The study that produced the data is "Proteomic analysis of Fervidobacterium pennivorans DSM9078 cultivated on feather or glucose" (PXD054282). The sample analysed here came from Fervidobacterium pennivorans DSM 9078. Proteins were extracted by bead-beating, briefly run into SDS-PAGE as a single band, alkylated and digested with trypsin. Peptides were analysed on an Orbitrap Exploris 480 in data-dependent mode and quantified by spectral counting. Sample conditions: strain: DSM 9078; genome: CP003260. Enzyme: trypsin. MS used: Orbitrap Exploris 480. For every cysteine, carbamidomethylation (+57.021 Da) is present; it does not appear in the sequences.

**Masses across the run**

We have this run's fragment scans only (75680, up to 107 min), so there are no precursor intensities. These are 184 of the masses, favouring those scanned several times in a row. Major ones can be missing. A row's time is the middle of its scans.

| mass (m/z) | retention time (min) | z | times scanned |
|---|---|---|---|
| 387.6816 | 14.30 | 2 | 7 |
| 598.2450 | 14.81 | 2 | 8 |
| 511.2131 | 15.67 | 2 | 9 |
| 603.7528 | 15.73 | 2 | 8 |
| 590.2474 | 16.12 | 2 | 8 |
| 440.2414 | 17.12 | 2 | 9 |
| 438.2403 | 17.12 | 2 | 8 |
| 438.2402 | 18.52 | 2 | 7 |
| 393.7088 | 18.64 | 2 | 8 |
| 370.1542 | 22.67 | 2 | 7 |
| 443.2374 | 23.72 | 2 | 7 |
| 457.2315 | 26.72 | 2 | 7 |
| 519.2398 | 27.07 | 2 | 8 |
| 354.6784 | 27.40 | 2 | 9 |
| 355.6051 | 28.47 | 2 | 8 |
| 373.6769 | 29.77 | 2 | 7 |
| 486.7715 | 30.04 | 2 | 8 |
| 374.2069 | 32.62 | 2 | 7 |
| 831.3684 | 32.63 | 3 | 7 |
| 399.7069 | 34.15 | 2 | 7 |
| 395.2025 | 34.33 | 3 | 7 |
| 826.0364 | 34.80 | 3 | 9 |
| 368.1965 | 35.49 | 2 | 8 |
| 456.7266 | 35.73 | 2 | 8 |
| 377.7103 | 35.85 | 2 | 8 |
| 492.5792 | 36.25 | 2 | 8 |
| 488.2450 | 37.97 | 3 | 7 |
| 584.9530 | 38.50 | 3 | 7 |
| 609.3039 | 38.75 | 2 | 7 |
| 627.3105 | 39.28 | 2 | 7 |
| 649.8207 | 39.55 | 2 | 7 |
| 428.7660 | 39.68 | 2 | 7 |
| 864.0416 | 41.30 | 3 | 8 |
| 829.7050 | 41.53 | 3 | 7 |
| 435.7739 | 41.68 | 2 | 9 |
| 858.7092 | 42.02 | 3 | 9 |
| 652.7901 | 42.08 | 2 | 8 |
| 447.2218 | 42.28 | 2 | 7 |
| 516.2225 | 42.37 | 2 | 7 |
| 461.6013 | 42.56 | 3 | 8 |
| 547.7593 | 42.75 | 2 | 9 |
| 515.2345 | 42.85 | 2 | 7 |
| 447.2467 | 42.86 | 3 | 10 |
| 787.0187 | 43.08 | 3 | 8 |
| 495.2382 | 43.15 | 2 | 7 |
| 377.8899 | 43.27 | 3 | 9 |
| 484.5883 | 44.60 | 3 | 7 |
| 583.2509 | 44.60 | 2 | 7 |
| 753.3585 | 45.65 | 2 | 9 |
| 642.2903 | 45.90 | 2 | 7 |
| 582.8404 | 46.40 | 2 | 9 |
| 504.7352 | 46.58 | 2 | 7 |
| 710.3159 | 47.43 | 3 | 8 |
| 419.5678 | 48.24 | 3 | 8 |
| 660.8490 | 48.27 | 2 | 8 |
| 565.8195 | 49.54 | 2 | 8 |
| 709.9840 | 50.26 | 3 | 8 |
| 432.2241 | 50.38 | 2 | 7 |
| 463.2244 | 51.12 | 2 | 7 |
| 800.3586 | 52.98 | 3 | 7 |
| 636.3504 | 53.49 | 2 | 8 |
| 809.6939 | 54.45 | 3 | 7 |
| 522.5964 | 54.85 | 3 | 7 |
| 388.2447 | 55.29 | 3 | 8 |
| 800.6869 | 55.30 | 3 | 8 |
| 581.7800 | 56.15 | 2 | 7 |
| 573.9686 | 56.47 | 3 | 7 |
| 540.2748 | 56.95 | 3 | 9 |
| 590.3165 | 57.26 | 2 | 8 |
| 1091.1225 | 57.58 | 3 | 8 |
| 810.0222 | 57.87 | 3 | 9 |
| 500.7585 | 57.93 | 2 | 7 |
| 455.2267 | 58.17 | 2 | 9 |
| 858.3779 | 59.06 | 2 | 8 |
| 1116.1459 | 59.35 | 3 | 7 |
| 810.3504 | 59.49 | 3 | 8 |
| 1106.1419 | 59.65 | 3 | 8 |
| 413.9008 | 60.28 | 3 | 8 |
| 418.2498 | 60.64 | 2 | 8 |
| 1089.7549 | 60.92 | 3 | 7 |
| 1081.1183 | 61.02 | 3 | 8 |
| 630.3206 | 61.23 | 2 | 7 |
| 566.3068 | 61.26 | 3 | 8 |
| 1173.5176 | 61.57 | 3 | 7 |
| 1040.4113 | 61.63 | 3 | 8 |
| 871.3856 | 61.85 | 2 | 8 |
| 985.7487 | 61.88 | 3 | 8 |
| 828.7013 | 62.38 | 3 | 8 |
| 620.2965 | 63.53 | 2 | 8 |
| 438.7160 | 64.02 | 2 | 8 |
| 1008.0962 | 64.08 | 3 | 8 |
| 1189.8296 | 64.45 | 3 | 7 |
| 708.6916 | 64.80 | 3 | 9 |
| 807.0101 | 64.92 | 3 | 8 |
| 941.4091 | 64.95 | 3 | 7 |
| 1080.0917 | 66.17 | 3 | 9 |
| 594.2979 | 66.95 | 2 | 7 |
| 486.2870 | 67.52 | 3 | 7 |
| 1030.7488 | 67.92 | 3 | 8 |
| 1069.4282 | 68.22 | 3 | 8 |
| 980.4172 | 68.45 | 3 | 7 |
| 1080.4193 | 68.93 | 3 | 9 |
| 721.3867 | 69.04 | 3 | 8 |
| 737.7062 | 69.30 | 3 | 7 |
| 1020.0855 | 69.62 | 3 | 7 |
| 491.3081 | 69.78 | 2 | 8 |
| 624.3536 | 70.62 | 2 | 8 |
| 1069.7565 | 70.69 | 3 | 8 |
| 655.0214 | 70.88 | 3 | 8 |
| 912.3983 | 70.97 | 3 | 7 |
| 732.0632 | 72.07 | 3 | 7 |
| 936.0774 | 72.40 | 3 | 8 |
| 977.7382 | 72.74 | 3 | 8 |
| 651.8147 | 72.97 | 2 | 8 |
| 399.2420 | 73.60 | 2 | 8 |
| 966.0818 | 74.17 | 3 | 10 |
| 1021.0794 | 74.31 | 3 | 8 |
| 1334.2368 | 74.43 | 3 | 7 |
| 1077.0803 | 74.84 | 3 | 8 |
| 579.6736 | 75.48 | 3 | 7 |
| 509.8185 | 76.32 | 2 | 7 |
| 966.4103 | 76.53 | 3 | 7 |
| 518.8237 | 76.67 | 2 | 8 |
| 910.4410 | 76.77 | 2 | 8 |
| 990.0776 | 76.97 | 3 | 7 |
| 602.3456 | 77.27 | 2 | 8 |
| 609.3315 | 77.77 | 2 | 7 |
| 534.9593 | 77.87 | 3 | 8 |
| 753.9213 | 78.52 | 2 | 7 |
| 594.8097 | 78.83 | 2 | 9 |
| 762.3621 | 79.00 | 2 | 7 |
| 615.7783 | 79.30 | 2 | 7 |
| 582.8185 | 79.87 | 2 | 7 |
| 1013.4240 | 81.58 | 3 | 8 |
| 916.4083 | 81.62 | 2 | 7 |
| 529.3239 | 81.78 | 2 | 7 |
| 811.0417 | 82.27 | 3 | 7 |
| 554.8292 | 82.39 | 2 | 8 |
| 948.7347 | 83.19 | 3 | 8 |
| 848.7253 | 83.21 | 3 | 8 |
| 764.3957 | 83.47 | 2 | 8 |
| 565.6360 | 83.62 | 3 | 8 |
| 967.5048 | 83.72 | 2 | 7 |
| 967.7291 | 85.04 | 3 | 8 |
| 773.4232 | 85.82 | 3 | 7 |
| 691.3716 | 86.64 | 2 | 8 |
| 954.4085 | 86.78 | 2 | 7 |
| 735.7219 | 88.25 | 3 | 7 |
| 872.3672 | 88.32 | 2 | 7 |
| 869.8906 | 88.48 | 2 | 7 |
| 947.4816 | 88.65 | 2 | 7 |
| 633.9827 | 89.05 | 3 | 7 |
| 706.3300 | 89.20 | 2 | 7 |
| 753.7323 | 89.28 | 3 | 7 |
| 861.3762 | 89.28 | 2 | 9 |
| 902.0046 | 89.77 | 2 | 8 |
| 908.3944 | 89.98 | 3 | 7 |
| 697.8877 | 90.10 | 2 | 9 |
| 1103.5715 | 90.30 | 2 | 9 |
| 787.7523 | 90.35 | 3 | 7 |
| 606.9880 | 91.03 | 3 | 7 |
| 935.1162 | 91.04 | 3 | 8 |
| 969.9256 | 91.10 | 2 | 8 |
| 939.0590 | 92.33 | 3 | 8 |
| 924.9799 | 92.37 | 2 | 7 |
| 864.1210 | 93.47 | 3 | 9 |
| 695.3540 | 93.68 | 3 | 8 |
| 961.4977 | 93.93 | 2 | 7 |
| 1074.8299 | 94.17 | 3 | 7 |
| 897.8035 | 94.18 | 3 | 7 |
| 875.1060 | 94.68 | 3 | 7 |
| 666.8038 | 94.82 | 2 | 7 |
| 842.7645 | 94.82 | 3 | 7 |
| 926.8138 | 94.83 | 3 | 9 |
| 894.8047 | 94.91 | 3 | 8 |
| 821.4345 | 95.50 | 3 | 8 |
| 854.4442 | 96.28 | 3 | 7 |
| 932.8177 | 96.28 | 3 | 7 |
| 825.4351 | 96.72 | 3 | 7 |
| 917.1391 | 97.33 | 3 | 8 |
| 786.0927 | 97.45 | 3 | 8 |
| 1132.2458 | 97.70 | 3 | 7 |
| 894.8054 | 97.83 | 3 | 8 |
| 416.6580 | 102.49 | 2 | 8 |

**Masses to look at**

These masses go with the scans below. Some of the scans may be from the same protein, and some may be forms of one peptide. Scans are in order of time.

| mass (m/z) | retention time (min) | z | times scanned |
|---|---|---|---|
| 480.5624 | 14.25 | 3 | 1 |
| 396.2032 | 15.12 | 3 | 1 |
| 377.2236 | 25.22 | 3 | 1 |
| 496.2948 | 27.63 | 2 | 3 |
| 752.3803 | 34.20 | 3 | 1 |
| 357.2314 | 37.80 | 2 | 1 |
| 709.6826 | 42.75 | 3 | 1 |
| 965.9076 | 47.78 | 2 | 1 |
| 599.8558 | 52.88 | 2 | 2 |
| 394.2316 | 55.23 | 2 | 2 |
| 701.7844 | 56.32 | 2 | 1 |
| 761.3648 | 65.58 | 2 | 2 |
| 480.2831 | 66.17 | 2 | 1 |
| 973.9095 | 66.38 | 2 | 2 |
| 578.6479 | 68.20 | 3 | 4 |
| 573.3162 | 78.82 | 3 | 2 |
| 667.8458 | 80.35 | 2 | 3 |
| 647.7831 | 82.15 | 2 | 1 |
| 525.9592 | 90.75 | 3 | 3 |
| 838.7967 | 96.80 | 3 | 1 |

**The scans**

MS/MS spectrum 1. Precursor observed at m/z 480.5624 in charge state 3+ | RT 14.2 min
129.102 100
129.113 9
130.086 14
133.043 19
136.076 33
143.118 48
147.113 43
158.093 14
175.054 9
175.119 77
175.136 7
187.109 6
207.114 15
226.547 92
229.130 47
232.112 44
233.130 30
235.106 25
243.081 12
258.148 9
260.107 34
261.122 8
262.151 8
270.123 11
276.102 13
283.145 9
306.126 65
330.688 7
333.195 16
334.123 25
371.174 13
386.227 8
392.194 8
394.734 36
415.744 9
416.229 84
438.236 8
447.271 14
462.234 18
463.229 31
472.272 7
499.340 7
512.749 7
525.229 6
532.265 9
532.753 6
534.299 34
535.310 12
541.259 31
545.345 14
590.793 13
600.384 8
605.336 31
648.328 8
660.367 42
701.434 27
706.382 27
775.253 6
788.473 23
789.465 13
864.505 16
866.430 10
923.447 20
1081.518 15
Likeliest peptide: VCVGTGCTASGSRK (secure)
Protein: NADH:ubiquinone oxidoreductase, NADH-binding (51 kD) subunit (Ferpe_0861, H9UBT2)
Interpreted peaks:
- 147.113: y1
- 447.271: y4
- 534.299: y5
- 605.336: y6
- 706.382: y7
- 866.430: y8
- 923.447: y9
- 512.749: y10(2+)
- 1081.518: y11
- 541.259: y11(2+)
- 590.793: y12(2+)
- 260.107: b2
- 129.102: y1-H2O
- 130.086: y1-NH3
- 532.753: y11-NH3(2+)
- 232.112: a2
- 258.148: internal-VGT
- 129.113: immonium R
- 133.043: immonium C(cam)

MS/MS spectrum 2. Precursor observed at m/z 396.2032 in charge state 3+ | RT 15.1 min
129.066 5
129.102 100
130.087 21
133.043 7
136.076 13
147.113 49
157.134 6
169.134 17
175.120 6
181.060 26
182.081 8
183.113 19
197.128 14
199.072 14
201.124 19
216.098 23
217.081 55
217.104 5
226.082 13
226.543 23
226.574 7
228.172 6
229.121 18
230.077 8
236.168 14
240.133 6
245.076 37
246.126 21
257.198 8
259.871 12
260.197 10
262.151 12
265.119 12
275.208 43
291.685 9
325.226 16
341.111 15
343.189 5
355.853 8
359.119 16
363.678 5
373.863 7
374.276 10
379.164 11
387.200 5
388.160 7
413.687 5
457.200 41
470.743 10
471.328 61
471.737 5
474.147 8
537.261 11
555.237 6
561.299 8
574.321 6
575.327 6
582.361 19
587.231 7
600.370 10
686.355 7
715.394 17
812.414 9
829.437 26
Likeliest peptide: LDENDEPVKK (secure)
Protein: NADH:ubiquinone oxidoreductase, NADH-binding (51 kD) subunit (Ferpe_0861, H9UBT2)
Interpreted peaks:
- 147.113: y1
- 275.208: y2
- 374.276: y3
- 471.328: y4
- 236.168: y4(2+)
- 600.370: y5
- 715.394: y6
- 829.437: y7
- 537.261: y9(2+)
- 229.121: b2
- 587.231: b5
- 129.102: y1-H2O
- 130.087: y1-NH3
- 257.198: y2-H2O
- 582.361: y5-H2O
- 291.685: y5-H2O(2+)
- 812.414: y7-NH3
- 470.743: y8-H2O(2+)
- 201.124: a2
- 325.226: internal-PVK
- 341.111: internal-DEN-H2O
- 359.119: internal-DEN
- 474.147: internal-DEND

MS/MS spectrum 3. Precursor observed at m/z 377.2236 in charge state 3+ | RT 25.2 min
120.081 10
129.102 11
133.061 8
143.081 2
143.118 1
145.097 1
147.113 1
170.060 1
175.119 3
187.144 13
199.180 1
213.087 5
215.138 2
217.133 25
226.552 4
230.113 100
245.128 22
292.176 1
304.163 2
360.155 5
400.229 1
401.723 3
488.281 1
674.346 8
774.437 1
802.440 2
Likeliest peptide: TLIKGEAIER (uncertain) or TLLKGEAIER (uncertain)
Leucine and isoleucine cannot be told apart here.
Protein: NADH:ubiquinone oxidoreductase, NADH-binding (51 kD) subunit (Ferpe_0861, H9UBT2)
Interpreted peaks (first sequence):
- 175.119: y1
- 304.163: y2
- 488.281: y4
- 674.346: y6
- 802.440: y7
- 401.723: y7(2+)
- 215.138: b2
- 187.144: a2

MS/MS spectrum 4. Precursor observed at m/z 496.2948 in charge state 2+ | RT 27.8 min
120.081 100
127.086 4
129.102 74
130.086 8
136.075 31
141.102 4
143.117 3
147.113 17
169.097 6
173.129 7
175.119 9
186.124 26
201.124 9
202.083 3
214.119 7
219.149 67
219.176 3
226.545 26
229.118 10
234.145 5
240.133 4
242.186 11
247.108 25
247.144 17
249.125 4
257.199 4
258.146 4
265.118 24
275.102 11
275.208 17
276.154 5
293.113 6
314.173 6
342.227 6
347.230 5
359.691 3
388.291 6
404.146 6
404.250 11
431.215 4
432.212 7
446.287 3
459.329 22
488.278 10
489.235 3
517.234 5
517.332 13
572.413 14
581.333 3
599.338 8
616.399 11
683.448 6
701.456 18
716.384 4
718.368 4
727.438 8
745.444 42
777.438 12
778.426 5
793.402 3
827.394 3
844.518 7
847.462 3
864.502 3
Likeliest peptide: FVEVIKEK (secure)
Protein: NADH:ubiquinone oxidoreductase, NADH-binding (51 kD) subunit (Ferpe_0861, H9UBT2)
Interpreted peaks:
- 147.113: y1
- 276.154: y2
- 404.250: y3
- 517.332: y4
- 616.399: y5
- 745.444: y6
- 844.518: y7
- 247.144: b2
- 129.102: y1-H2O
- 130.086: y1-NH3
- 258.146: y2-H2O
- 727.438: y6-H2O
- 219.149: a2
- 120.081: immonium F
Probably mixed in: EYEIAIKK (2+, m/z 497.28): y2 275.208, b2 293.113, y3 388.291, y4 459.329, y5 572.413, y6 701.456

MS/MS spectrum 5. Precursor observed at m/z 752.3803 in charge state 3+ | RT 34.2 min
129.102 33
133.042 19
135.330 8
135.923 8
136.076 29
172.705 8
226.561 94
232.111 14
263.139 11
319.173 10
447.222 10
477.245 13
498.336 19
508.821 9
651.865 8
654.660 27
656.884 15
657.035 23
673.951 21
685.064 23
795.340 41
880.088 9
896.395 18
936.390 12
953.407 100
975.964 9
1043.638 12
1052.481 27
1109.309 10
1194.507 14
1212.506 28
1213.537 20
Likeliest peptide: KLQKPSVYVCVGTGCTASGSR (probable)
Protein: NADH:ubiquinone oxidoreductase, NADH-binding (51 kD) subunit (Ferpe_0861, H9UBT2)
Interpreted peaks:
- 319.173: y3
- 477.245: y5
- 795.340: y8
- 896.395: y9
- 953.407: y10
- 1052.481: y11
- 1212.506: y12
- 498.336: b4
- 1043.638: b9
- 651.865: b11(2+)
- 936.390: y10-NH3
- 1194.507: y12-H2O
- 263.139: internal-VY
- 447.222: internal-PSVY
- 133.042: immonium C(cam)
- 136.076: immonium Y

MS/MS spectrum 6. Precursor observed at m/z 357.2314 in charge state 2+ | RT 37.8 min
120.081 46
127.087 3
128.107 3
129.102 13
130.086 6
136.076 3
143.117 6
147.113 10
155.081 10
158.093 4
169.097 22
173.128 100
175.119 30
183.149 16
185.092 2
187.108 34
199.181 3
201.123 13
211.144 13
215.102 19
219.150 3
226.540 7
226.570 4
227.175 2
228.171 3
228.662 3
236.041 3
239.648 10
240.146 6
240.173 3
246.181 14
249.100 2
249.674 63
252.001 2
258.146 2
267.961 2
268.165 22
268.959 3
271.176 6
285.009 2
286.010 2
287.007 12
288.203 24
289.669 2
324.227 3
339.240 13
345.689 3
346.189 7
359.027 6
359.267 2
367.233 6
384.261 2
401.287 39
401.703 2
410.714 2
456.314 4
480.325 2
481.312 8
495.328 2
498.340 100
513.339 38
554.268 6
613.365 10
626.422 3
Likeliest peptide: SLGPLVK (probable)
Protein: NADH:ubiquinone oxidoreductase, NADH-binding (51 kD) subunit (Ferpe_0861, H9UBT2)
Interpreted peaks:
- 147.113: y1
- 246.181: y2
- 359.267: y3
- 456.314: y4
- 228.662: y4(2+)
- 513.339: y5
- 626.422: y6
- 201.123: b2
- 258.146: b3
- 129.102: y1-H2O
- 130.086: y1-NH3
- 228.171: y2-H2O
- 173.128: a2
- 268.165: internal-LGP
- 367.233: internal-GPLV

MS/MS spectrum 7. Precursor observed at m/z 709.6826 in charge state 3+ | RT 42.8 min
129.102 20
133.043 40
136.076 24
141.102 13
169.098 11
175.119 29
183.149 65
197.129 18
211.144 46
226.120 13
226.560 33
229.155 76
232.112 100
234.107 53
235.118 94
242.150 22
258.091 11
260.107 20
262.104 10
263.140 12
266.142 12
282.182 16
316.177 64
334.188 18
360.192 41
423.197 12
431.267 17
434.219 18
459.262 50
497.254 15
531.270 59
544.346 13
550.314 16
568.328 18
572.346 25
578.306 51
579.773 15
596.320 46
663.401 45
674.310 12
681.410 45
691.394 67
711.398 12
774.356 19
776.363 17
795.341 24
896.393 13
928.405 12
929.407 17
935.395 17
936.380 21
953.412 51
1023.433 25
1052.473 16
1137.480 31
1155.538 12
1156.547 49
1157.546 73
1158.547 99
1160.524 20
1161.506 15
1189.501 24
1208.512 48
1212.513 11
Against scan 5, this peptide measures about 128.09 Da lighter. The peaks in common include that scan's y8, y9, y10, y11 and y12.
Likeliest peptide: LQKPSVYVCVGTGCTASGSR (probable)
Protein: NADH:ubiquinone oxidoreductase, NADH-binding (51 kD) subunit (Ferpe_0861, H9UBT2)
Interpreted peaks:
- 175.119: y1
- 795.341: y8
- 896.393: y9
- 953.412: y10
- 1052.473: y11
- 1212.513: y12
- 242.150: b2
- 935.395: y10-H2O
- 936.380: y10-NH3
- 133.043: immonium C(cam)
- 136.076: immonium Y

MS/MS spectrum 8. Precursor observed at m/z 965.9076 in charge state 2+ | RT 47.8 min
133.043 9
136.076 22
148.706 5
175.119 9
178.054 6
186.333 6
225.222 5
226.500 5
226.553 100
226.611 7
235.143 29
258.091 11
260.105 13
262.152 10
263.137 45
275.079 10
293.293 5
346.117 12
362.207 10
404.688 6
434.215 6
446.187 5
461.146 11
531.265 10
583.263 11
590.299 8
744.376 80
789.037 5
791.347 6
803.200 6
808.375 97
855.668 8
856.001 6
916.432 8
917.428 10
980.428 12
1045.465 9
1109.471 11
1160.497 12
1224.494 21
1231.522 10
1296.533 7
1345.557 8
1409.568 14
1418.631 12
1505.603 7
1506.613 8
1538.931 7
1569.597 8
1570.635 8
Likeliest peptide: YVVCNADEGDPGAFM(+15.99)NR (secure)
Protein: NADH:ubiquinone oxidoreductase, NADH-binding (51 kD) subunit (Ferpe_0861, H9UBT2)
Interpreted peaks:
- 175.119: y1
- 583.263: y4
- 808.375: y7
- 980.428: y9
- 1109.471: y10
- 1224.494: y11
- 1409.568: y13
- 1569.597: y14
- 263.137: b2
- 362.207: b3
- 590.299: y5-CH4SO
- 744.376: y7-CH4SO
- 791.347: y7-NH3
- 1045.465: y10-CH4SO
- 1160.497: y11-CH4SO
- 1505.603: y14-CH4SO
- 235.143: a2
- 346.117: internal-CNA
- 461.146: internal-CNAD
- 133.043: immonium C(cam)
- 136.076: immonium Y
- 1506.613: y14-CH4SO+i

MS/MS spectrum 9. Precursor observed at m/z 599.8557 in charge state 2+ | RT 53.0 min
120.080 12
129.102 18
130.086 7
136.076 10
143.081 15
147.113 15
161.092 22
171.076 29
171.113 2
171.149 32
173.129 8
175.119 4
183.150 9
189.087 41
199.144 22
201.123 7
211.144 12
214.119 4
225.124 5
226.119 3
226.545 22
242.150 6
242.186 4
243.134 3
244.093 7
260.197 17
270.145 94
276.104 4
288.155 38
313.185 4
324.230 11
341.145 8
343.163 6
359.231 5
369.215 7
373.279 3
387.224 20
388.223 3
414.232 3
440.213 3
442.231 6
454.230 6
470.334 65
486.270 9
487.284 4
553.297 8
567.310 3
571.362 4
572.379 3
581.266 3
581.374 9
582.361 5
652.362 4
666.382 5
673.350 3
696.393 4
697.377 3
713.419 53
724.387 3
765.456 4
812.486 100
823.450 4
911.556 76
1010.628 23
Likeliest peptide: STVVVNEPILK (secure)
Protein: NADH:ubiquinone oxidoreductase, NADH-binding (51 kD) subunit (Ferpe_0861, H9UBT2)
Interpreted peaks:
- 147.113: y1
- 260.197: y2
- 373.279: y3
- 470.334: y4
- 713.419: y6
- 812.486: y7
- 911.556: y8
- 1010.628: y9
- 189.087: b2
- 288.155: b3
- 387.224: b4
- 129.102: y1-H2O
- 130.086: y1-NH3
- 242.186: y2-H2O
- 696.393: y6-NH3
- 171.076: b2-H2O
- 270.145: b3-H2O
- 369.215: b4-H2O
- 161.092: a2
- 359.231: a4
- 171.149: internal-VV-CO
- 173.129: internal-TV-CO
- 183.150: internal-PI-CO
- 199.144: internal-VV
- 201.123: internal-TV
- 211.144: internal-PI
- 214.119: internal-VN
- 244.093: internal-NE
- 313.185: internal-VVN
- 324.230: internal-PIL
- 341.145: internal-NEP
- 343.163: internal-VNE
- 440.213: internal-VNEP
- 442.231: internal-VVNE
- 454.230: internal-NEPI

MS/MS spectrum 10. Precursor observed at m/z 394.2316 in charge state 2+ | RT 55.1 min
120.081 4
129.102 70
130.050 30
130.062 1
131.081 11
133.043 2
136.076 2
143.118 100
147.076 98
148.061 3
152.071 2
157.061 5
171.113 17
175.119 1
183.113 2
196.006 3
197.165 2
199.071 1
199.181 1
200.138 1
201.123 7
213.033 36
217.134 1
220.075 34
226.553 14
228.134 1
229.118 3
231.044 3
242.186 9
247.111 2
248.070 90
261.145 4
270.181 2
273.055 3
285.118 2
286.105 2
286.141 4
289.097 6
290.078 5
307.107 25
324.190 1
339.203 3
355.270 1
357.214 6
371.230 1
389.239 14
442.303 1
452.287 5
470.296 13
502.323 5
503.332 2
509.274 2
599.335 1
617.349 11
Likeliest peptide: GLDIKIE (probable)
Protein: NADH:ubiquinone oxidoreductase, NADH-binding (51 kD) subunit (Ferpe_0861, H9UBT2)
Interpreted peaks:
- 148.061: y1
- 261.145: y2
- 389.239: y3
- 502.323: y4
- 617.349: y5
- 171.113: b2
- 286.141: b3
- 130.050: y1-H2O
- 371.230: y3-H2O
- 599.335: y5-H2O
- 143.118: a2
- 355.270: internal-IKI
- 357.214: internal-DIK
- 470.296: internal-LDIK

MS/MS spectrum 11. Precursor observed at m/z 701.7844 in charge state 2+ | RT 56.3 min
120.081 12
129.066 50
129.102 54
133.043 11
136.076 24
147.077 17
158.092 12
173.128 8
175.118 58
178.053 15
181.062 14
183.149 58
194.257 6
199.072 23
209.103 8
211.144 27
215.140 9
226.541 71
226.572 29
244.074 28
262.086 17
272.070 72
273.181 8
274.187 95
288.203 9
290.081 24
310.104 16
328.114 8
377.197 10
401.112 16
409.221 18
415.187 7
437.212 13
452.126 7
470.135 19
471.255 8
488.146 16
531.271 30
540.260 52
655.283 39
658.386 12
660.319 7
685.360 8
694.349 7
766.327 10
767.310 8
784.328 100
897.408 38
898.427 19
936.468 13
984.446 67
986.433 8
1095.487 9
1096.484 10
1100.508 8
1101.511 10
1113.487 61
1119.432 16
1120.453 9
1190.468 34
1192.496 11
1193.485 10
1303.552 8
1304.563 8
Likeliest peptide: ECESIEDYMAR (secure)
Protein: NADH:ubiquinone oxidoreductase, NADH-binding (51 kD) subunit (Ferpe_0861, H9UBT2)
Interpreted peaks:
- 175.118: y1
- 377.197: y3
- 540.260: y4
- 655.283: y5
- 784.328: y6
- 897.408: y7
- 984.446: y8
- 1113.487: y9
- 290.081: b2
- 158.092: y1-NH3
- 766.327: y6-H2O
- 767.310: y6-NH3
- 1095.487: y9-H2O
- 272.070: b2-H2O
- 401.112: b3-H2O
- 488.146: b4-H2O
- 262.086: a2
- 133.043: immonium C(cam)
- 136.076: immonium Y
- 1096.484: y9-H2O+i

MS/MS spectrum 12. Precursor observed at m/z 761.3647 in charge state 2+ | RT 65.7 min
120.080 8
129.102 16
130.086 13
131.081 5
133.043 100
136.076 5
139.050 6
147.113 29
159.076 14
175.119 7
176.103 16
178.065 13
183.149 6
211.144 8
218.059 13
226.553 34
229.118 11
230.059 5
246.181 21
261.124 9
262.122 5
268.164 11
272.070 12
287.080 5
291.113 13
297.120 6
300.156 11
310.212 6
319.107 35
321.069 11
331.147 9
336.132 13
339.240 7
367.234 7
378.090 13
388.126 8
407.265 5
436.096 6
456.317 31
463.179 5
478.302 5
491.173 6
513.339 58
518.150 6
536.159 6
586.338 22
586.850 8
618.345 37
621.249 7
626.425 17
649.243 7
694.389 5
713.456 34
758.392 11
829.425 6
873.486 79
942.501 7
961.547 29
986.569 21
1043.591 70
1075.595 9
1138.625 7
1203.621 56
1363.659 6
Relative to scan 6, this peptide measures about 808.27 Da heavier. Recurring here: that scan's y1, y2, y4, y5 and y6.
Likeliest peptide: TGCCGLCSLGPLVK (secure)
Protein: NADH:ubiquinone oxidoreductase, NADH-binding (51 kD) subunit (Ferpe_0861, H9UBT2)
Interpreted peaks:
- 147.113: y1
- 246.181: y2
- 456.317: y4
- 513.339: y5
- 626.425: y6
- 713.456: y7
- 873.486: y8
- 986.569: y9
- 1043.591: y10
- 1203.621: y11
- 1363.659: y12
- 159.076: b2
- 319.107: b3
- 536.159: b5
- 649.243: b6
- 129.102: y1-H2O
- 130.086: y1-NH3
- 518.150: b5-H2O
- 131.081: a2
- 291.113: a3
- 621.249: a6
- 183.149: internal-PL-CO
- 211.144: internal-PL
- 218.059: internal-GC
- 268.164: internal-LGP
- 310.212: internal-PLV
- 321.069: internal-CC
- 367.234: internal-GPLV
- 378.090: internal-GCC
- 491.173: internal-CCGL
- 133.043: immonium C(cam)

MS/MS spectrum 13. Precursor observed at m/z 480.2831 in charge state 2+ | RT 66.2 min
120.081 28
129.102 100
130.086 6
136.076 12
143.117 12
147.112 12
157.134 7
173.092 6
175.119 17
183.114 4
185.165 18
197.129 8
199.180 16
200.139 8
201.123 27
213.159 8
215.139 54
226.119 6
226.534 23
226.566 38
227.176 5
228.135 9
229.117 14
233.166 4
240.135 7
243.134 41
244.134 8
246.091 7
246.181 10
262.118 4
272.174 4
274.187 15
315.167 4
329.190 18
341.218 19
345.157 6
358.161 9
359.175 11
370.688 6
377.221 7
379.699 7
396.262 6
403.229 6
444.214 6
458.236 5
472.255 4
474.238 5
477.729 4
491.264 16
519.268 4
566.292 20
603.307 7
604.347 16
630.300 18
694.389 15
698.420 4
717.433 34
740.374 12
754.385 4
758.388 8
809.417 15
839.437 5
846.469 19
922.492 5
Likeliest peptide: LEIINMVK (secure)
Protein: NADH:ubiquinone oxidoreductase, NADH-binding (51 kD) subunit (Ferpe_0861, H9UBT2)
Interpreted peaks:
- 147.112: y1
- 246.181: y2
- 377.221: y3
- 491.264: y4
- 604.347: y5
- 717.433: y6
- 846.469: y7
- 243.134: b2
- 129.102: y1-H2O
- 130.086: y1-NH3
- 474.238: y4-NH3
- 215.139: a2
- 341.218: internal-IIN
- 345.157: internal-NMV
- 359.175: internal-INM
- 472.255: internal-IINM

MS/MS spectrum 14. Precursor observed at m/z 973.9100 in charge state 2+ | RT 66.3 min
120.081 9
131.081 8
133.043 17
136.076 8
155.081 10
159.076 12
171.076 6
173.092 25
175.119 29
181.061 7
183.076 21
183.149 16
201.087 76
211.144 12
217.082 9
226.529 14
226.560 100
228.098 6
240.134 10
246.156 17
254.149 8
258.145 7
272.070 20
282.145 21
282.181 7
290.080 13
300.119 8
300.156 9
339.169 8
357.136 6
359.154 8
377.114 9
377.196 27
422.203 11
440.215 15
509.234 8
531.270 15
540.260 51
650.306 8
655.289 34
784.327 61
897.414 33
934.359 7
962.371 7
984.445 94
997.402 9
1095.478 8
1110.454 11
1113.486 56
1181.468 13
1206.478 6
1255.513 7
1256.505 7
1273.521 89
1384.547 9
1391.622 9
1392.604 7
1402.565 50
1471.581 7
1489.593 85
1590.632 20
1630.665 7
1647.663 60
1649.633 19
Relative to scan 11, this peptide measures about 544.25 Da heavier. The peaks in common include that scan's y1, y3, y4, y5, y6, y7, y8 and y9.
Likeliest peptide: EAVGTSECESIEDYMAR (secure)
Protein: NADH:ubiquinone oxidoreductase, NADH-binding (51 kD) subunit (Ferpe_0861, H9UBT2)
Interpreted peaks:
- 175.119: y1
- 246.156: y2
- 377.196: y3
- 540.260: y4
- 655.289: y5
- 784.327: y6
- 897.414: y7
- 984.445: y8
- 1113.486: y9
- 1273.521: y10
- 1402.565: y11
- 1489.593: y12
- 1590.632: y13
- 1647.663: y14
- 201.087: b2
- 300.156: b3
- 1095.478: y9-H2O
- 1255.513: y10-H2O
- 1384.547: y11-H2O
- 1471.581: y12-H2O
- 183.076: b2-H2O
- 282.145: b3-H2O
- 339.169: b4-H2O
- 440.215: b5-H2O
- 173.092: a2
- 131.081: internal-GT-CO
- 159.076: internal-GT
- 217.082: internal-SE
- 240.134: internal-VGT-H2O
- 258.145: internal-VGT
- 272.070: internal-EC-H2O
- 290.080: internal-EC
- 377.114: internal-SEC
- 133.043: immonium C(cam)
- 136.076: immonium Y

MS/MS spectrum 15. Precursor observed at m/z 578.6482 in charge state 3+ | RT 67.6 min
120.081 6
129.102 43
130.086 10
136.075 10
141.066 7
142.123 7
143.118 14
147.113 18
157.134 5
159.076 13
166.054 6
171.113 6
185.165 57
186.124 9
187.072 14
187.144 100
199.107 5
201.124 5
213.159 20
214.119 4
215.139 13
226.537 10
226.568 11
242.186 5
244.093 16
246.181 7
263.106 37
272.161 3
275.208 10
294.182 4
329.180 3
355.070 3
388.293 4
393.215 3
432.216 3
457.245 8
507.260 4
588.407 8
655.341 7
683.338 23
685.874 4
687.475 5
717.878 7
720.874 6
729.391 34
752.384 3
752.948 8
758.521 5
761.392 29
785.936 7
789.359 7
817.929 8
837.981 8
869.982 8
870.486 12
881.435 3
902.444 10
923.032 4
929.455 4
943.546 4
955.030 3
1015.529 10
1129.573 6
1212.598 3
Likeliest peptide: VLSGMDRLEIINM(+15.99)VK (secure)
Protein: NADH:ubiquinone oxidoreductase, NADH-binding (51 kD) subunit (Ferpe_0861, H9UBT2)
Interpreted peaks:
- 147.113: y1
- 246.181: y2
- 393.215: y3
- 507.260: y4
- 717.878: y12(2+)
- 761.392: y13(2+)
- 817.929: y14(2+)
- 213.159: b2
- 129.102: y1-H2O
- 130.086: y1-NH3
- 685.874: y12-CH4SO(2+)
- 729.391: y13-CH4SO(2+)
- 752.384: y13-H2O(2+)
- 785.936: y14-CH4SO(2+)
- 185.165: a2

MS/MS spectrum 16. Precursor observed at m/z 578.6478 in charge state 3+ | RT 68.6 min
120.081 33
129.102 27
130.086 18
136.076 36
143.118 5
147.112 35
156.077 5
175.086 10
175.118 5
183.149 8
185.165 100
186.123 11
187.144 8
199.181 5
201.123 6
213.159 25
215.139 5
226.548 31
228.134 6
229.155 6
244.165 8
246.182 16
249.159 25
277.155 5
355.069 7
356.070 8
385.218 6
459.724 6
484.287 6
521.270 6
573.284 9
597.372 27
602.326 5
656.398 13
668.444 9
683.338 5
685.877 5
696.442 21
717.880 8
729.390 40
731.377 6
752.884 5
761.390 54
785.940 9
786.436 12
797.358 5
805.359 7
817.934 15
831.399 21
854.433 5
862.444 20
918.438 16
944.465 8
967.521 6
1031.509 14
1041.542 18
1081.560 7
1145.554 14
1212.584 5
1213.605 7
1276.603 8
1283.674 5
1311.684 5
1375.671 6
The same precursor as scan 15. A modification may sit on another residue here, which would move the fragments between the two sites. The peaks in common include scan 15's b2, y1, y2, y12(2+), y13(2+) and y14(2+).
Likeliest peptide: VLSGM(+15.99)DRLEIINMVK (uncertain) or VLSGMDRLEIINM(+15.99)VK (uncertain)
The fragments leave the site open.
Protein: NADH:ubiquinone oxidoreductase, NADH-binding (51 kD) subunit (Ferpe_0861, H9UBT2)
Interpreted peaks (first sequence):
- 147.112: y1
- 246.182: y2
- 717.880: y12(2+)
- 761.390: y13(2+)
- 817.934: y14(2+)
- 213.159: b2
- 129.102: y1-H2O
- 130.086: y1-NH3
- 229.155: y2-NH3
- 685.877: y12-CH4SO(2+)
- 729.390: y13-CH4SO(2+)
- 752.884: y13-NH3(2+)
- 785.940: y14-CH4SO(2+)
- 185.165: a2
- 385.218: internal-DRL
- 786.436: y14-CH4SO(2+)+i

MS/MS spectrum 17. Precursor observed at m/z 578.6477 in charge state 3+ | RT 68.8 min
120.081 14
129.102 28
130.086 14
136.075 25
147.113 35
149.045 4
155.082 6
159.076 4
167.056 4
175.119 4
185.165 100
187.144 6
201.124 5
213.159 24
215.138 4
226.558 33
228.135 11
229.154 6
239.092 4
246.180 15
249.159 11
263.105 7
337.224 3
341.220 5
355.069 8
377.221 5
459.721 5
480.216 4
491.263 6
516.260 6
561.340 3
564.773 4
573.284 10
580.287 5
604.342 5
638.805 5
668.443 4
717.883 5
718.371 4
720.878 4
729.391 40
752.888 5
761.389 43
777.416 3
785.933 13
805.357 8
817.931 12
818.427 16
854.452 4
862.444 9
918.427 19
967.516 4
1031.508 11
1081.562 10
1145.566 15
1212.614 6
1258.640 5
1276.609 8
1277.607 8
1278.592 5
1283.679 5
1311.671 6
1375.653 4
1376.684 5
The same precursor as scan 15. A modification may sit on another residue here, which would move the fragments between the two sites. Shared peaks include scan 15's b2, y1, y2, y13(2+) and y14(2+).
Likeliest peptide: VLSGM(+15.99)DRLEIINMVK (secure)
Protein: NADH:ubiquinone oxidoreductase, NADH-binding (51 kD) subunit (Ferpe_0861, H9UBT2)
Interpreted peaks:
- 147.113: y1
- 246.180: y2
- 377.221: y3
- 491.263: y4
- 604.342: y5
- 761.389: y13(2+)
- 817.931: y14(2+)
- 213.159: b2
- 129.102: y1-H2O
- 130.086: y1-NH3
- 229.154: y2-NH3
- 729.391: y13-CH4SO(2+)
- 785.933: y14-CH4SO(2+)
- 185.165: a2
- 341.220: internal-IIN
- 818.427: y14(2+)+i

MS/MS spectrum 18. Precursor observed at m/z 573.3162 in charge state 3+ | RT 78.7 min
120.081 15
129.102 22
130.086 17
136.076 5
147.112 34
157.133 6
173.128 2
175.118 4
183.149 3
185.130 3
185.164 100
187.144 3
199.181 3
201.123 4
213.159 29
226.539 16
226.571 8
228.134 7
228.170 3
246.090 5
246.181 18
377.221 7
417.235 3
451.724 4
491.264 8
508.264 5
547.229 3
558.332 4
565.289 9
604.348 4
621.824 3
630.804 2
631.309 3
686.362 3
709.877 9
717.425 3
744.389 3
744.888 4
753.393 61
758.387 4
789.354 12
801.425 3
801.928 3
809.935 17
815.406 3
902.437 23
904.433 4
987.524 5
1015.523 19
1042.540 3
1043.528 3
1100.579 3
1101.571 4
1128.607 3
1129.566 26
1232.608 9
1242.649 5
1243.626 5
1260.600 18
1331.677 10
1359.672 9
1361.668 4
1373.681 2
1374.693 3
Against scan 17, the neutral mass is about 15.99 Da lighter. Shared peaks include that scan's b2, y1, y2, y3, y4 and y5. Moved by the same mass, divided by the ion's charge: that scan's y13(2+) to 753.393, y14(2+) to 809.935.
Likeliest peptide: VLSGMDRLEIINMVK (secure)
Protein: NADH:ubiquinone oxidoreductase, NADH-binding (51 kD) subunit (Ferpe_0861, H9UBT2)
Interpreted peaks:
- 147.112: y1
- 246.181: y2
- 377.221: y3
- 491.264: y4
- 604.348: y5
- 717.425: y6
- 558.332: y9(2+)
- 709.877: y12(2+)
- 753.393: y13(2+)
- 809.935: y14(2+)
- 213.159: b2
- 129.102: y1-H2O
- 130.086: y1-NH3
- 228.170: y2-H2O
- 744.389: y13-H2O(2+)
- 801.425: y14-NH3(2+)
- 185.164: a2
- 173.128: internal-LS-CO
- 201.123: internal-LS
- 228.134: internal-IN
- 246.090: internal-NM
- 744.888: y13-H2O(2+)+i
- 801.928: y14-NH3(2+)+i

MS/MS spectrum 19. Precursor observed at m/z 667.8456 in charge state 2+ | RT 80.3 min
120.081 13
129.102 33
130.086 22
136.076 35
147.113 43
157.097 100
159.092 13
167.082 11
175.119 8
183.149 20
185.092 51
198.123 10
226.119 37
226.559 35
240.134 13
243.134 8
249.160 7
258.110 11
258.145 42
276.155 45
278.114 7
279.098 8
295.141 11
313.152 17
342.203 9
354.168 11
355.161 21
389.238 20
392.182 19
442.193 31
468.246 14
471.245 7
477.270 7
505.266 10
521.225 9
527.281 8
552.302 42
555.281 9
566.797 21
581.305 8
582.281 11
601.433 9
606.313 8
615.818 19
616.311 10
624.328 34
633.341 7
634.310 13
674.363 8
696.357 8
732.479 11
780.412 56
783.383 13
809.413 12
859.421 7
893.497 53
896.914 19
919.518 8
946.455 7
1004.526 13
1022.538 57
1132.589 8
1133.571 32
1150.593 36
Likeliest peptide: SPQELLDYIEK (secure)
Protein: NADH:ubiquinone oxidoreductase, NADH-binding (51 kD) subunit (Ferpe_0861, H9UBT2)
Interpreted peaks:
- 147.113: y1
- 276.155: y2
- 389.238: y3
- 552.302: y4
- 780.412: y6
- 893.497: y7
- 1022.538: y8
- 1150.593: y9
- 624.328: y10(2+)
- 185.092: b2
- 313.152: b3
- 442.193: b4
- 555.281: b5
- 783.383: b7
- 946.455: b8
- 129.102: y1-H2O
- 130.086: y1-NH3
- 258.145: y2-H2O
- 1004.526: y8-H2O
- 1132.589: y9-H2O
- 1133.571: y9-NH3
- 566.797: y9-H2O(2+)
- 615.818: y10-NH3(2+)
- 167.082: b2-H2O
- 295.141: b3-H2O
- 157.097: a2
- 527.281: a5
- 198.123: internal-PQ-CO
- 226.119: internal-PQ
- 243.134: internal-EL
- 258.110: internal-QE
- 279.098: internal-DY
- 342.203: internal-LLD
- 355.161: internal-PQE
- 392.182: internal-LDY
- 468.246: internal-PQEL
- 471.245: internal-ELLD
- 505.266: internal-LLDY
- 521.225: internal-DYIE
- 696.357: internal-PQELLD
- 136.076: immonium Y

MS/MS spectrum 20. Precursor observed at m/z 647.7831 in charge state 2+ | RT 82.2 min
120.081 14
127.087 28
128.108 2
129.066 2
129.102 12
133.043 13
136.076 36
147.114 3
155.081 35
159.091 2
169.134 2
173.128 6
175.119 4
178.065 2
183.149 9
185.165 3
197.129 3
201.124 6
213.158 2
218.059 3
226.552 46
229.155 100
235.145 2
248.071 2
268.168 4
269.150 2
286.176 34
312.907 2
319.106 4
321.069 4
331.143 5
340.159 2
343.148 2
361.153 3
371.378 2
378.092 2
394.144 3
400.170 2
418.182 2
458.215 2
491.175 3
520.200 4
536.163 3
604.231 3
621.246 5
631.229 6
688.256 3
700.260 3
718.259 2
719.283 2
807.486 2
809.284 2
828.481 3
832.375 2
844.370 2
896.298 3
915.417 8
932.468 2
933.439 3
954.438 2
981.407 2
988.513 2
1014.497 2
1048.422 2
Relative to scan 12, the neutral mass is about 227.16 Da lighter. The peaks in common include that scan's b3 and b5. Moved by the same mass: scan 12's y4 to 229.155 (y2 here), y5 to 286.176 (y3 here).
Likeliest peptide: TGCCGLCSLGPL (secure)
Protein: NADH:ubiquinone oxidoreductase, NADH-binding (51 kD) subunit (Ferpe_0861, H9UBT2)
Interpreted peaks:
- 229.155: y2
- 286.176: y3
- 319.106: b3
- 536.163: b5
- 809.284: b7
- 896.298: b8
- 631.229: b6-H2O
- 1048.422: b10-H2O
- 331.143: internal-CGL
- 361.153: internal-LCS
- 378.092: internal-GCC
- 491.175: internal-CCGL
- 133.043: immonium C(cam)

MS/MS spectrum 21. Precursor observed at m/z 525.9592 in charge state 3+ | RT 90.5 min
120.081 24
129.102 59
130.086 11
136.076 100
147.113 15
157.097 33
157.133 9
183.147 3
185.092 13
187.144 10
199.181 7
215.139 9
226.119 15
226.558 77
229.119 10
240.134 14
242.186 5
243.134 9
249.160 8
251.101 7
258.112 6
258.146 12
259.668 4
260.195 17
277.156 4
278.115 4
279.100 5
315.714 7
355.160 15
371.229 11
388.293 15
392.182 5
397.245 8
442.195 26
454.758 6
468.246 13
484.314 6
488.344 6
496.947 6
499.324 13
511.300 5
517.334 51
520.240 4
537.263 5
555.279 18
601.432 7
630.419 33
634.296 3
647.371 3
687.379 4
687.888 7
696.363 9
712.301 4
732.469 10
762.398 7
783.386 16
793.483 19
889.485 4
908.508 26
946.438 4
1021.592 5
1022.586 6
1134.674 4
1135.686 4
Against scan 19, the neutral mass is about 241.18 Da heavier. Recurring here: that scan's b2, b4, b5, b7 and y1. Moved by the same mass: scan 19's y2 to 517.334 (y4 here), y3 to 630.419 (y5 here), y4 to 793.483 (y6 here), y6 to 1021.592 (y8 here), y7 to 1134.674 (y9 here).
Likeliest peptide: SPQELLDYIEKLK (secure)
Protein: NADH:ubiquinone oxidoreductase, NADH-binding (51 kD) subunit (Ferpe_0861, H9UBT2)
Interpreted peaks:
- 147.113: y1
- 260.195: y2
- 388.293: y3
- 517.334: y4
- 630.419: y5
- 315.714: y5(2+)
- 793.483: y6
- 397.245: y6(2+)
- 908.508: y7
- 454.758: y7(2+)
- 1021.592: y8
- 511.300: y8(2+)
- 1134.674: y9
- 496.947: y12(3+)
- 185.092: b2
- 442.195: b4
- 555.279: b5
- 783.386: b7
- 129.102: y1-H2O
- 130.086: y1-NH3
- 242.186: y2-H2O
- 499.324: y4-H2O
- 537.263: b5-H2O
- 157.097: a2
- 215.139: internal-EL-CO
- 226.119: internal-PQ
- 229.119: internal-LD
- 240.134: internal-EK-H2O
- 243.134: internal-EL
- 249.160: internal-YI-CO
- 251.101: internal-DY-CO
- 258.146: internal-EK
- 277.156: internal-YI
- 279.100: internal-DY
- 355.160: internal-PQE
- 371.229: internal-IEK
- 392.182: internal-LDY
- 468.246: internal-PQEL
- 484.314: internal-IEKL
- 136.076: immonium Y
- 1022.586: y8+i
- 1135.686: y9+i

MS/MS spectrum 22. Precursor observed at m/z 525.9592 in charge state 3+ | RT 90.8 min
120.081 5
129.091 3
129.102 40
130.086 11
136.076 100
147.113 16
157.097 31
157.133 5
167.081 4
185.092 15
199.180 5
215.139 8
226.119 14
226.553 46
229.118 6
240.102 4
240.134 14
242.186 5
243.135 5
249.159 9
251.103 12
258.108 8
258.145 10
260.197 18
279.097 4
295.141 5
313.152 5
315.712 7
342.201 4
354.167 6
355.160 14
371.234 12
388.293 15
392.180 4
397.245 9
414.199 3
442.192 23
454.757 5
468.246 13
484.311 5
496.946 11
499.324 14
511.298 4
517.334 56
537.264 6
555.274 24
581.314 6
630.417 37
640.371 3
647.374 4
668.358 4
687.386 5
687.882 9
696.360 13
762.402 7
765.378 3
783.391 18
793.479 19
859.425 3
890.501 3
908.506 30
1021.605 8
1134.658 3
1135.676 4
Same precursor as scan 21 and at about the same time. The peaks in common include scan 21's y5, y5(2+), y6, y6(2+), y7, y7(2+), y8(2+) and y12(3+).
Likeliest peptide: SPQELLDYIEKLK (secure)
Protein: NADH:ubiquinone oxidoreductase, NADH-binding (51 kD) subunit (Ferpe_0861, H9UBT2)
Interpreted peaks:
- 147.113: y1
- 260.197: y2
- 388.293: y3
- 517.334: y4
- 630.417: y5
- 315.712: y5(2+)
- 793.479: y6
- 397.245: y6(2+)
- 908.506: y7
- 454.757: y7(2+)
- 511.298: y8(2+)
- 496.946: y12(3+)
- 185.092: b2
- 313.152: b3
- 442.192: b4
- 555.274: b5
- 668.358: b6
- 783.391: b7
- 129.102: y1-H2O
- 130.086: y1-NH3
- 242.186: y2-H2O
- 499.324: y4-H2O
- 890.501: y7-H2O
- 687.386: y11-H2O(2+)
- 687.882: y11-NH3(2+)
- 167.081: b2-H2O
- 295.141: b3-H2O
- 537.264: b5-H2O
- 765.378: b7-H2O
- 157.097: a2
- 414.199: a4
- 215.139: internal-EL-CO
- 226.119: internal-PQ
- 229.118: internal-LD
- 240.134: internal-EK-H2O
- 243.135: internal-EL
- 251.103: internal-DY-CO
- 258.108: internal-QE
- 258.145: internal-EK
- 279.097: internal-DY
- 342.201: internal-LLD
- 355.160: internal-PQE
- 392.180: internal-LDY
- 468.246: internal-PQEL
- 484.311: internal-IEKL
- 136.076: immonium Y

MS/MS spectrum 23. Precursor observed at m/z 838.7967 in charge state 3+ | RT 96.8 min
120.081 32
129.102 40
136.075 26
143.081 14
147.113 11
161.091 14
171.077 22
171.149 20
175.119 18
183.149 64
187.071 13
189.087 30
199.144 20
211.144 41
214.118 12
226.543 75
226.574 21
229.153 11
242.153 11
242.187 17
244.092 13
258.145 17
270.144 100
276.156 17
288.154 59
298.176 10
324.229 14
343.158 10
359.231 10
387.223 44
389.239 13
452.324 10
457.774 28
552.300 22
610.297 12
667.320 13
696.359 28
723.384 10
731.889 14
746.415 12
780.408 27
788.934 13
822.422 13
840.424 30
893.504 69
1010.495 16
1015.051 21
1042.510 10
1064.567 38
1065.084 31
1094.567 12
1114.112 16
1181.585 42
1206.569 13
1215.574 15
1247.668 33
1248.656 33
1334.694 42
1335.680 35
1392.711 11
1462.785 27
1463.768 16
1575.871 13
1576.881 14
Relative to scan 19, the neutral mass is about 1179.69 Da heavier. Shared peaks include scan 19's y1, y2, y3, y4, y6 and y7.
Likeliest peptide: STVVVNEPILKSPQELLDYIEK (secure)
Protein: NADH:ubiquinone oxidoreductase, NADH-binding (51 kD) subunit (Ferpe_0861, H9UBT2)
Interpreted peaks:
- 147.113: y1
- 276.156: y2
- 389.239: y3
- 552.300: y4
- 667.320: y5
- 780.408: y6
- 893.504: y7
- 1247.668: y10
- 1334.694: y11
- 1462.785: y12
- 731.889: y12(2+)
- 1575.871: y13
- 1015.051: y17(2+)
- 1064.567: y18(2+)
- 1114.112: y19(2+)
- 189.087: b2
- 288.154: b3
- 387.223: b4
- 129.102: y1-H2O
- 258.145: y2-H2O
- 723.384: y12-NH3(2+)
- 171.077: b2-H2O
- 270.144: b3-H2O
- 161.091: a2
- 359.231: a4
- 171.149: internal-VV-CO
- 183.149: internal-PI-CO
- 199.144: internal-VV
- 211.144: internal-PI
- 214.118: internal-VN
- 242.187: internal-LK
- 244.092: internal-NE
- 324.229: internal-PIL
- 343.158: internal-VNE
- 452.324: internal-PILK
- 696.359: internal-PQELLD
- 136.075: immonium Y
- 1576.881: y13+i

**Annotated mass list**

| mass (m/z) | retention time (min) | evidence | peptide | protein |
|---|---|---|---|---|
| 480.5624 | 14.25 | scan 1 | VCVGTGCTASGSRK | NADH:ubiquinone oxidoreductase, NADH-binding (51 kD) subunit (H9UBT2) |
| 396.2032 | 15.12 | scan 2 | LDENDEPVKK | NADH:ubiquinone oxidoreductase, NADH-binding (51 kD) subunit (H9UBT2) |
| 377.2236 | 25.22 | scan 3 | TLIKGEAIER (I or L uncertain) | NADH:ubiquinone oxidoreductase, NADH-binding (51 kD) subunit (H9UBT2) |
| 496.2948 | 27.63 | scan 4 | FVEVIKEK | NADH:ubiquinone oxidoreductase, NADH-binding (51 kD) subunit (H9UBT2) |
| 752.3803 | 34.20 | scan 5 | KLQKPSVYVCVGTGCTASGSR | NADH:ubiquinone oxidoreductase, NADH-binding (51 kD) subunit (H9UBT2) |
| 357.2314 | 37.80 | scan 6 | SLGPLVK | NADH:ubiquinone oxidoreductase, NADH-binding (51 kD) subunit (H9UBT2) |
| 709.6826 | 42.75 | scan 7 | LQKPSVYVCVGTGCTASGSR | NADH:ubiquinone oxidoreductase, NADH-binding (51 kD) subunit (H9UBT2) |
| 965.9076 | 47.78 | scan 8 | YVVCNADEGDPGAFM(+15.99)NR | NADH:ubiquinone oxidoreductase, NADH-binding (51 kD) subunit (H9UBT2) |
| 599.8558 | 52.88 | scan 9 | STVVVNEPILK | NADH:ubiquinone oxidoreductase, NADH-binding (51 kD) subunit (H9UBT2) |
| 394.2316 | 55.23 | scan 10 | GLDIKIE | NADH:ubiquinone oxidoreductase, NADH-binding (51 kD) subunit (H9UBT2) |
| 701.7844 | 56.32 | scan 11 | ECESIEDYMAR | NADH:ubiquinone oxidoreductase, NADH-binding (51 kD) subunit (H9UBT2) |
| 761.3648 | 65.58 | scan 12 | TGCCGLCSLGPLVK | NADH:ubiquinone oxidoreductase, NADH-binding (51 kD) subunit (H9UBT2) |
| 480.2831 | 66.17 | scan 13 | LEIINMVK | NADH:ubiquinone oxidoreductase, NADH-binding (51 kD) subunit (H9UBT2) |
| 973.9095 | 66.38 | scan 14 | EAVGTSECESIEDYMAR | NADH:ubiquinone oxidoreductase, NADH-binding (51 kD) subunit (H9UBT2) |
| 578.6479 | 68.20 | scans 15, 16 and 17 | VLSGM(+15.99)DRLEIINMVK | NADH:ubiquinone oxidoreductase, NADH-binding (51 kD) subunit (H9UBT2) |
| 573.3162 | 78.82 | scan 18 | VLSGMDRLEIINMVK | NADH:ubiquinone oxidoreductase, NADH-binding (51 kD) subunit (H9UBT2) |
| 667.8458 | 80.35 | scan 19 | SPQELLDYIEK | NADH:ubiquinone oxidoreductase, NADH-binding (51 kD) subunit (H9UBT2) |
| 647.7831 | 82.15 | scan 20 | TGCCGLCSLGPL | NADH:ubiquinone oxidoreductase, NADH-binding (51 kD) subunit (H9UBT2) |
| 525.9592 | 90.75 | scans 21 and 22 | SPQELLDYIEKLK | NADH:ubiquinone oxidoreductase, NADH-binding (51 kD) subunit (H9UBT2) |
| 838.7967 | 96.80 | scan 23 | STVVVNEPILKSPQELLDYIEK | NADH:ubiquinone oxidoreductase, NADH-binding (51 kD) subunit (H9UBT2) |

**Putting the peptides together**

- Scans 1, 2, 3, 4, 5, 6, 7, 8, 9, 10, 11, 12, 13, 14, 15, 16, 17, 18, 19, 20, 21, 22 and 23: 19 peptides of NADH:ubiquinone oxidoreductase, NADH-binding (51 kD) subunit (Ferpe_0861, H9UBT2). These scans cover residues 2-25, 31-52, 57-71, 73-96, 119-128, 158-174, 183-197 and 227-243 of its 634 residues.